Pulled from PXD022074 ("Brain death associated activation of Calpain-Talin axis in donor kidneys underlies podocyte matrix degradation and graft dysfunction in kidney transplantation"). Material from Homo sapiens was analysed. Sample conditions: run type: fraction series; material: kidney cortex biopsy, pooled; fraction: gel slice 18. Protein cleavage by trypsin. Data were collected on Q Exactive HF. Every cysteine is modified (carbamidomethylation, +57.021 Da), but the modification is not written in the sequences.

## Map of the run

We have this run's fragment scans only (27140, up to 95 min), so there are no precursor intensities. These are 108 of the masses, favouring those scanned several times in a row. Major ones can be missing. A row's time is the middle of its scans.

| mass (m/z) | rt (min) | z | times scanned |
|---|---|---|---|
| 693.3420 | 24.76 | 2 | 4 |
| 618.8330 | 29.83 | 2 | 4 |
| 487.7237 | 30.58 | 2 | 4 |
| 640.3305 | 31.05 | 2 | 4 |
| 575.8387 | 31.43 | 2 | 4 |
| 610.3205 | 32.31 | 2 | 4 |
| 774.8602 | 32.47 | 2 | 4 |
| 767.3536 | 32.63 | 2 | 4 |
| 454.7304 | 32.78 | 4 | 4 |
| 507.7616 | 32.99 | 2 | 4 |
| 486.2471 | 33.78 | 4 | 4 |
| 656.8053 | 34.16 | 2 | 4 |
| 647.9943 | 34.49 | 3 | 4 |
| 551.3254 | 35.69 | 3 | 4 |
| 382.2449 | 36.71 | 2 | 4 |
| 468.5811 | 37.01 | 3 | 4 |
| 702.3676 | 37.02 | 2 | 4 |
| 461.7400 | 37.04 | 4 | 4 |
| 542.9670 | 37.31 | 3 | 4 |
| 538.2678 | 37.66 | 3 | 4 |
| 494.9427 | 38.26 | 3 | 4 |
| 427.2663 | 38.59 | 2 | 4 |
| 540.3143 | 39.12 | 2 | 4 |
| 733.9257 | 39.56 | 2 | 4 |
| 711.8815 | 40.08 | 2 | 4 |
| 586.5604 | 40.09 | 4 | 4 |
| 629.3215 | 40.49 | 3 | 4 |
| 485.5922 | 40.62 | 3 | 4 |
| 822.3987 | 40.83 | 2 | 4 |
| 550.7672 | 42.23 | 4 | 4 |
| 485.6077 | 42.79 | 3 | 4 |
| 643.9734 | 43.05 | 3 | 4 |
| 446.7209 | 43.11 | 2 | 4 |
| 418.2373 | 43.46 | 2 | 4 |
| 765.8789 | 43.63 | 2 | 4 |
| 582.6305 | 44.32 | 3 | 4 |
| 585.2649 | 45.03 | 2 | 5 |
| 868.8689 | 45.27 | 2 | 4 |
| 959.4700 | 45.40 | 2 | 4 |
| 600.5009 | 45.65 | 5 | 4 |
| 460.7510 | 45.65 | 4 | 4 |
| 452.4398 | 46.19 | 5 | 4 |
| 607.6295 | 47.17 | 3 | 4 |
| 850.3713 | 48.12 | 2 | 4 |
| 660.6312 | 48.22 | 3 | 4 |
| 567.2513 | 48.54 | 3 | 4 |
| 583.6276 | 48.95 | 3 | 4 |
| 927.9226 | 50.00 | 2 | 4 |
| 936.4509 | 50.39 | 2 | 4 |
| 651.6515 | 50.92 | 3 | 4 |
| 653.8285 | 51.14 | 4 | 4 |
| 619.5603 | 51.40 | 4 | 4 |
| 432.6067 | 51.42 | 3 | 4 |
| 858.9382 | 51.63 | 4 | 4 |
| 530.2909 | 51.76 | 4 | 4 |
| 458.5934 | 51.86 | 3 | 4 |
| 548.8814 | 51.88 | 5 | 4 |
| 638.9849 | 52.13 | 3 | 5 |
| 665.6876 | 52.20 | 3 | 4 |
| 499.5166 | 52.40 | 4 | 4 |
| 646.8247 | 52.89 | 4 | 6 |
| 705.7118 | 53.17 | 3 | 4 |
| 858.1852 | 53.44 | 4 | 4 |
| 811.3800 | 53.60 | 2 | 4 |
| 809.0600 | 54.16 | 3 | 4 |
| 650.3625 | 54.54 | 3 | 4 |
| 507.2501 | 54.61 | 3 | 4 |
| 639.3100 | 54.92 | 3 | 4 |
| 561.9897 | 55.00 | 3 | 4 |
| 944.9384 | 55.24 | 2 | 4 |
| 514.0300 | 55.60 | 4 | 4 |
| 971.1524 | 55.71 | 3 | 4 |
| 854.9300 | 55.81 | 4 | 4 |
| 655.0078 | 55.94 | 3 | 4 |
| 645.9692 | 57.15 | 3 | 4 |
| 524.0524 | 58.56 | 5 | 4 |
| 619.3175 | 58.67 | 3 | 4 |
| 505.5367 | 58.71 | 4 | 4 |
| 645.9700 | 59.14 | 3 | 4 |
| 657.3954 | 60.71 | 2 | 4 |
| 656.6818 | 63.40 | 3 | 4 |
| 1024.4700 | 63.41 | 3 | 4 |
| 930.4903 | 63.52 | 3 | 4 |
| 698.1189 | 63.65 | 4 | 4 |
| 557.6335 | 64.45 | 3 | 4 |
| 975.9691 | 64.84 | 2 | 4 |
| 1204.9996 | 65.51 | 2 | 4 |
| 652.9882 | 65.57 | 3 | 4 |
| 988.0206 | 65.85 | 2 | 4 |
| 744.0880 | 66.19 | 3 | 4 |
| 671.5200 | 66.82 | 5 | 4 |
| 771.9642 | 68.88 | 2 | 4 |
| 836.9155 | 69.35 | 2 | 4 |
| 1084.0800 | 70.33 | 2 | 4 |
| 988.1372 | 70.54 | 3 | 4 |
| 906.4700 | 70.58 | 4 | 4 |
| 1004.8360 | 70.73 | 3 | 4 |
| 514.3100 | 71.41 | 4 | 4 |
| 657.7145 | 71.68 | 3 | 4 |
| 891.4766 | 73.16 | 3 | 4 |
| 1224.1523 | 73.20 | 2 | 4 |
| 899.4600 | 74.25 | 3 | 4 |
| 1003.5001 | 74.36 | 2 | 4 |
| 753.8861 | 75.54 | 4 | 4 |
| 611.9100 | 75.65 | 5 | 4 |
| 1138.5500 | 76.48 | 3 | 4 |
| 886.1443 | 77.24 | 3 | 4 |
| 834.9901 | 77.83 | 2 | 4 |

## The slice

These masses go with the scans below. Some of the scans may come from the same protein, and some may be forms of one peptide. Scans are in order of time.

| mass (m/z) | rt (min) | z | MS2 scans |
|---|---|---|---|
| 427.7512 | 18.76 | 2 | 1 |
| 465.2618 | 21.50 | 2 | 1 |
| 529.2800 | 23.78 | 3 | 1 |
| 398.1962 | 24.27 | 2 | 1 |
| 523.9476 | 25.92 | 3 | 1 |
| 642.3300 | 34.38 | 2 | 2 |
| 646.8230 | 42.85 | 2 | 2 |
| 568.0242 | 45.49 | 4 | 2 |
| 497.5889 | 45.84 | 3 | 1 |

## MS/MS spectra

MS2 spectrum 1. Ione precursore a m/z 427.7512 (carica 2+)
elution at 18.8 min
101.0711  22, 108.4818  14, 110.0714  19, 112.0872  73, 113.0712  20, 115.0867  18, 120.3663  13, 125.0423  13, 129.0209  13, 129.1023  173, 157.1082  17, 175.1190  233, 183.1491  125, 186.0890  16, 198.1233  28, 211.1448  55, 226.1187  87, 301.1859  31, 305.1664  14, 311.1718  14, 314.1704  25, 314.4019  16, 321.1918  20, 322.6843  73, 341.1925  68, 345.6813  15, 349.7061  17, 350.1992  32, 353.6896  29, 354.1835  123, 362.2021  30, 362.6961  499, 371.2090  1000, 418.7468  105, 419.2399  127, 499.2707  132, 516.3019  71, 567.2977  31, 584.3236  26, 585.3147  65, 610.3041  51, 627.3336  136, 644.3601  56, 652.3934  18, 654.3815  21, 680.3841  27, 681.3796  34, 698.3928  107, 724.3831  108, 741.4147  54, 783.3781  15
Peak assignments:
y1 175.1190
y4 516.3019
y5 644.3601
y5^2 322.6843
y6 741.4147
y6^2 371.2090
b2 211.1448
b6 680.3841
y1-H2O 157.1082
y4-NH3 499.2707
y5-NH3 627.3336
y5-NH3^2 314.1704
y6-NH3 724.3831
y6-NH3^2 362.6961
b3-H2O 321.1918
a2 183.1491
a6 652.3934
parent-H2O^2 418.7468
parent-NH3^2 419.2399
int QG 186.0890
int PQ-CO 198.1233
int PQ 226.1187
int PQGQR 567.2977
imm. Q 101.0711
imm. R-NH3 112.0872
Peptide matches:
1. LPQGQRR (fairly confident)
From: Mitochondrial dicarboxylate carrier (SLC25A10, Q9UBX3)

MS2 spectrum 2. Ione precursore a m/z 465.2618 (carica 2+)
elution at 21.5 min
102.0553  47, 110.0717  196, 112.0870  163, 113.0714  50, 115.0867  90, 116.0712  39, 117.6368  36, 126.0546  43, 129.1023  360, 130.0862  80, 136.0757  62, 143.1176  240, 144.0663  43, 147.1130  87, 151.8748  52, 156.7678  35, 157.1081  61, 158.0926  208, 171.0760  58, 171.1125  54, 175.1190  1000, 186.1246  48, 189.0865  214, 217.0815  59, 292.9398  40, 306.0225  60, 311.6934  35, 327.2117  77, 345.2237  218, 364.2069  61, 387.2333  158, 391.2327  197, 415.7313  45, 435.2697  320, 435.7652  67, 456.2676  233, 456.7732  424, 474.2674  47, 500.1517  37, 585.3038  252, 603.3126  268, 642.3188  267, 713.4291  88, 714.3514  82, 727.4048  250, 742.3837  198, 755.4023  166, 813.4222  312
Peak assignments:
y1 175.1190
y3 345.2237
y4 474.2674
y5 603.3126
y7^2 415.7313
b2 171.1125
b3 327.2117
b5 585.3038
b6 642.3188
b7 755.4023
y1-H2O 157.1081
y1-NH3 158.0926
y6-NH3 742.3837
y7-NH3 813.4222
a2 143.1176
a7 727.4048
imm. E 102.0553
imm. R-NH3 112.0870
Peptide matches:
1. VAREEGLR (confident)
From: Mitochondrial dicarboxylate carrier (SLC25A10, Q9UBX3)

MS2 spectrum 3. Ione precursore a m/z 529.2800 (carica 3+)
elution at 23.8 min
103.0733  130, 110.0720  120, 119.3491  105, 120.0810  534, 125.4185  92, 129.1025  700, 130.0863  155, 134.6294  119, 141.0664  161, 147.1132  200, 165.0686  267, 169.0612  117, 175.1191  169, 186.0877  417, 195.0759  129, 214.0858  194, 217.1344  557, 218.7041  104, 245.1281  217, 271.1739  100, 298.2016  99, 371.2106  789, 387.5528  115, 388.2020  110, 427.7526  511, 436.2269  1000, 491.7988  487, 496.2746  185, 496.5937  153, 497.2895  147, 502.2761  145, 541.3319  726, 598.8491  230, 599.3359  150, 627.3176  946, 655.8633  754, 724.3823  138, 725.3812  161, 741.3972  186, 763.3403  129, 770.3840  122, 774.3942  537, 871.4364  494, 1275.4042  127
Peak assignments:
y1 175.1191
y6^2 371.2106
y7^2 427.7526
y8^2 491.7988
y9^2 541.3319
y10^2 598.8491
y11^2 655.8633
y6-NH3 724.3823
Peptide matches:
1. M[Oxidation]QNDVKLPQGQRR (confident)
From: Mitochondrial dicarboxylate carrier (SLC25A10, Q9UBX3)

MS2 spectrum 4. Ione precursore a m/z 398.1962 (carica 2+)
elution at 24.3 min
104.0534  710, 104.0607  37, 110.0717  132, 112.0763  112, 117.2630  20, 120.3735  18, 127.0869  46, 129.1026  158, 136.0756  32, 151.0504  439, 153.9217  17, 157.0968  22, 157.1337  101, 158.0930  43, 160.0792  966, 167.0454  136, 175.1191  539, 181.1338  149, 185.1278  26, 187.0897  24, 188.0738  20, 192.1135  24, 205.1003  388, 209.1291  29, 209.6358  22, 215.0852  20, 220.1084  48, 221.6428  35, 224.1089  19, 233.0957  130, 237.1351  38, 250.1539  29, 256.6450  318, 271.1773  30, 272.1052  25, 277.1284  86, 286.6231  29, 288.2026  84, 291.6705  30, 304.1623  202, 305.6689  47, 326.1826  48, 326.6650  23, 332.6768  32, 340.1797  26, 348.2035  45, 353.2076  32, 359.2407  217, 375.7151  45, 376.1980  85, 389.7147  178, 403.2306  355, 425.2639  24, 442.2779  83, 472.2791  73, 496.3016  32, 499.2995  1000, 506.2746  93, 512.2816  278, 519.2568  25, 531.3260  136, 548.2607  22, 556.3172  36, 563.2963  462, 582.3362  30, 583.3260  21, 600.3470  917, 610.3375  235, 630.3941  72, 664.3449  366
Peak assignments:
y1 175.1191
y2 288.2026
y3 359.2407
y4 506.2746
y5 563.2963
y6 664.3449
y6^2 332.6768
b2 233.0957
y1-NH3 158.0930
y2-NH3 271.1773
y4-CH4SO 442.2779
y5-CH4SO 499.2995
y6-CH4SO 600.3470
b2-H2O 215.0852
b3-H2O 272.1052
a2 205.1003
imm. M 104.0534
Peptide matches:
1. MTGM[Oxidation]ALR (confident)
From: Mitochondrial dicarboxylate carrier (SLC25A10, Q9UBX3)

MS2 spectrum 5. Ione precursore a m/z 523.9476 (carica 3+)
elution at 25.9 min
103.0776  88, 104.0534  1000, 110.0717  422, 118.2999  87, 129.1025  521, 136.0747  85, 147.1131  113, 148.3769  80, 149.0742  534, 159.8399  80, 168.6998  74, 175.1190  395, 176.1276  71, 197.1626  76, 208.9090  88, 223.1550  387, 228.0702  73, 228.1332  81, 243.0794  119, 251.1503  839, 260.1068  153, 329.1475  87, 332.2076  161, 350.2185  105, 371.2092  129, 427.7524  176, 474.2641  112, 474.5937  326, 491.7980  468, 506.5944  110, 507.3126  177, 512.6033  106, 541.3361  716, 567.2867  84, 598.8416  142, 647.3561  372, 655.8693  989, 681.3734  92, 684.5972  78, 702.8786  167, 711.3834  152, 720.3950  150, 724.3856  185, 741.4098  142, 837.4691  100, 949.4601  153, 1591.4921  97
Against scan 3, the neutral mass is about 16.00 Da lighter. Shared peaks include scan 3's y1, y6^2, y7^2, y8^2, y9^2, y10^2 and y11^2.
Peak assignments:
y1 175.1190
y6 741.4098
y6^2 371.2092
y7^2 427.7524
y8^2 491.7980
y9^2 541.3361
y10^2 598.8416
y11^2 655.8693
b2 260.1068
y6-NH3 724.3856
y7-NH3 837.4691
y11-NH3^2 647.3561
y12-NH3^2 711.3834
b2-NH3 243.0794
int NDV 329.1475
imm. M 104.0534
Peptide matches:
1. MQNDVKLPQGQRR (confident)
From: Mitochondrial dicarboxylate carrier (SLC25A10, Q9UBX3)

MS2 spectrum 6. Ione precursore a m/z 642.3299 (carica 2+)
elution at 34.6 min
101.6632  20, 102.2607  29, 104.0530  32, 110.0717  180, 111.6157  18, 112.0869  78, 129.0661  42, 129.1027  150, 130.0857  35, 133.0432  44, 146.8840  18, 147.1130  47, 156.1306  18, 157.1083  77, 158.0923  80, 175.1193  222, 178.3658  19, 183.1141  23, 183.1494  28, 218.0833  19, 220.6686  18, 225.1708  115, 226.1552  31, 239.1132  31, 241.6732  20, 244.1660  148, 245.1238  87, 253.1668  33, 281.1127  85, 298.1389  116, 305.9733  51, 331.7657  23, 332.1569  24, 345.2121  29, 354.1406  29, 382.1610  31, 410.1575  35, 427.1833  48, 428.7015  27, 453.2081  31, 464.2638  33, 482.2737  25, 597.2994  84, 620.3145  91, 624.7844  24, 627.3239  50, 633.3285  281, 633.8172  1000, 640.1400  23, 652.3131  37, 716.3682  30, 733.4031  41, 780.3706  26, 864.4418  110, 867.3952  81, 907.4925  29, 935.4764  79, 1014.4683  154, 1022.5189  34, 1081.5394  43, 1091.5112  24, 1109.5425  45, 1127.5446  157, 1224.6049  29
Peak assignments:
y1 175.1193
y6 652.3131
y8 780.3706
y9 867.3952
y10 1014.4683
y11 1127.5446
b7 733.4031
b8 864.4418
b9 935.4764
b10 1022.5189
b11 1109.5425
y1-H2O 157.1083
y1-NH3 158.0923
y2-NH3 245.1238
y3-NH3 332.1569
b2-NH3 253.1668
b7-NH3 716.3682
parent-H2O^2 633.3285
parent-NH3^2 633.8172
int GA 129.0661
imm. M 104.0530
imm. R-NH3 112.0869
Peptide matches:
1. RLFSGATMASSR (confident)
From: Mitochondrial dicarboxylate carrier (SLC25A10, Q9UBX3)

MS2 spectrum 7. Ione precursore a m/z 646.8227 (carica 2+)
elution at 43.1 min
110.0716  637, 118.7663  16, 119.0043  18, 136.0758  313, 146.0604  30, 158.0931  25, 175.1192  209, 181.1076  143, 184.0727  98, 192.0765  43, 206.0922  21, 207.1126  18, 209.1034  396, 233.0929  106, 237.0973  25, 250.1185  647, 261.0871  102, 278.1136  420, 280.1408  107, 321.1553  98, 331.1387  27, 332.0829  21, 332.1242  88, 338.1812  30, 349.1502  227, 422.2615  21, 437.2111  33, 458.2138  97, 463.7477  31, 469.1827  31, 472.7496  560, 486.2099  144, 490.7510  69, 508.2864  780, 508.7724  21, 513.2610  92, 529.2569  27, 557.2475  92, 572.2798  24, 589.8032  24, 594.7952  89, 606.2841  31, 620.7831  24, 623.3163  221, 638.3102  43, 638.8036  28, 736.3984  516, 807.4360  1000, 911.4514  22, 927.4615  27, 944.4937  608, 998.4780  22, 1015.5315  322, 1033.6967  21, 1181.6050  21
Peak assignments:
y1 175.1192
y2 338.1812
y4 508.2864
y5 623.3163
y6 736.3984
y7 807.4360
y8 944.4937
y8^2 472.7496
y9 1015.5315
y10^2 589.8032
b2 278.1136
b3 349.1502
b4 486.2099
b5 557.2475
y1-NH3 158.0931
y5-NH3 606.2841
y8-NH3 927.4615
y8-H2O^2 463.7477
b2-NH3 261.0871
b3-H2O 331.1387
b3-NH3 332.1242
b4-NH3 469.1827
a2 250.1185
a3 321.1553
a4 458.2138
parent-NH3^2 638.3102
int AH-CO 181.1076
int AH 209.1034
int AHA 280.1408
int HALD 437.2111
imm. H 110.0716
imm. Y 136.0758
Peptide matches:
1. NYAHALDGLYR (confident)
From: Mitochondrial dicarboxylate carrier (SLC25A10, Q9UBX3)

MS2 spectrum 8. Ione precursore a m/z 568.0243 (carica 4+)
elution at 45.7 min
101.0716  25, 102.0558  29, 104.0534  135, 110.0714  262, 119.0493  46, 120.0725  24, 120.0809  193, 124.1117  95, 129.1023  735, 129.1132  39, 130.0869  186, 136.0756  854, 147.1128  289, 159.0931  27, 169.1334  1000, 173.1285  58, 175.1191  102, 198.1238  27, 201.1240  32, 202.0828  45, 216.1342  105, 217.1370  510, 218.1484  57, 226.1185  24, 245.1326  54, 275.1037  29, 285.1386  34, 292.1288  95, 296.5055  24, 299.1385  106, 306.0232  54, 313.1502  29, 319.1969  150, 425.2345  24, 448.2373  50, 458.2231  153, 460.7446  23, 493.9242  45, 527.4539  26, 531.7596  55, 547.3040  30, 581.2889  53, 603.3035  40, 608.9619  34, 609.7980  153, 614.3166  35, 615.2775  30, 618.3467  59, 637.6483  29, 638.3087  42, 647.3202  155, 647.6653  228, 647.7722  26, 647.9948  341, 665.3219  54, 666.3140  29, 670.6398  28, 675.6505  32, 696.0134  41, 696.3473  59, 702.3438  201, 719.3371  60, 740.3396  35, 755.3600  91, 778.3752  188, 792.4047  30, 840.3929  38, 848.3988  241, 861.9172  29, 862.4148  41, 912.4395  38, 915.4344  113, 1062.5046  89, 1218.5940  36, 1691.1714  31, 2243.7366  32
Peak assignments:
y1 147.1128
y2 218.1484
y3 319.1969
y4 448.2373
y5 547.3040
y6 618.3467
y7 778.3752
y8 915.4344
y8^2 458.2231
y9 1062.5046
y9^2 531.7596
y10^2 581.2889
y11 1218.5940
y11^2 609.7980
y13^2 755.3600
y15^2 848.3988
y16^2 912.4395
y17^3 637.6483
y18^3 675.6505
y19^3 719.3371
b2 245.1326
y1-H2O 129.1023
y1-NH3 130.0869
y2-NH3 201.1240
y12-NH3^2 665.3219
a2 217.1370
int SK-H2O 198.1238
int NS 202.0828
int SK 216.1342
int YQ 292.1288
imm. Q 101.0716
imm. E 102.0558
imm. M 104.0534
imm. H 110.0714
imm. F 120.0809
imm. Y 136.0756
Peptide matches:
1. LMNSKGEYQGVFHCAVETAK (confident)
From: Mitochondrial dicarboxylate carrier (SLC25A10, Q9UBX3)

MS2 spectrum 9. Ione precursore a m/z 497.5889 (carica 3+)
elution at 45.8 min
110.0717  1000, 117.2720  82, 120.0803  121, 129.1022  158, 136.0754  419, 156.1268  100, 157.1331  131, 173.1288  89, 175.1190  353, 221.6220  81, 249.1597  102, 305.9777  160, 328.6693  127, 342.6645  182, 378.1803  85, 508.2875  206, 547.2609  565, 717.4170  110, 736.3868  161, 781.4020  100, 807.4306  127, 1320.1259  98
Peak assignments:
y1 175.1190
y4 508.2875
y6 736.3868
y7 807.4306
b4 547.2609
b5^2 342.6645
b6^2 378.1803
imm. H 110.0717
imm. Y 136.0754
Peptide matches:
1. [Acetyl]-RNYAHALDGLYR (doubtful)
From: Mitochondrial dicarboxylate carrier (SLC25A10, Q9UBX3), if the peptide is right

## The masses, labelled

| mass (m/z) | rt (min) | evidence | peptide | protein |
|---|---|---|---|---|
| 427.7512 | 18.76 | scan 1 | LPQGQRR | SLC25A10 |
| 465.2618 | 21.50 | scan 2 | VAREEGLR | SLC25A10 |
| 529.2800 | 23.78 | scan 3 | M[Oxidation]QNDVKLPQGQRR | SLC25A10 |
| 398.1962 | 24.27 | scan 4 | MTGM[Oxidation]ALR | SLC25A10 |
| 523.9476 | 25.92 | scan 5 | MQNDVKLPQGQRR | SLC25A10 |
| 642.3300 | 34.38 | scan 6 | RLFSGATMASSR | SLC25A10 |
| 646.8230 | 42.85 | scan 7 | NYAHALDGLYR | SLC25A10 |
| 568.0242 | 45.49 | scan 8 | LMNSKGEYQGVFHCAVETAK | SLC25A10 |
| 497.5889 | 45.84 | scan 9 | [Acetyl]-RNYAHALDGLYR (only a guess) | SLC25A10, if the peptide is right |

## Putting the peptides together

- Scans 1, 2, 3, 4, 5, 6, 7 and 8: 7 peptides of Mitochondrial dicarboxylate carrier (SLC25A10, Q9UBX3). These scans cover residues 44-50, 127-170 and 227-246 of its 287 residues. Scan 9 may belong here too.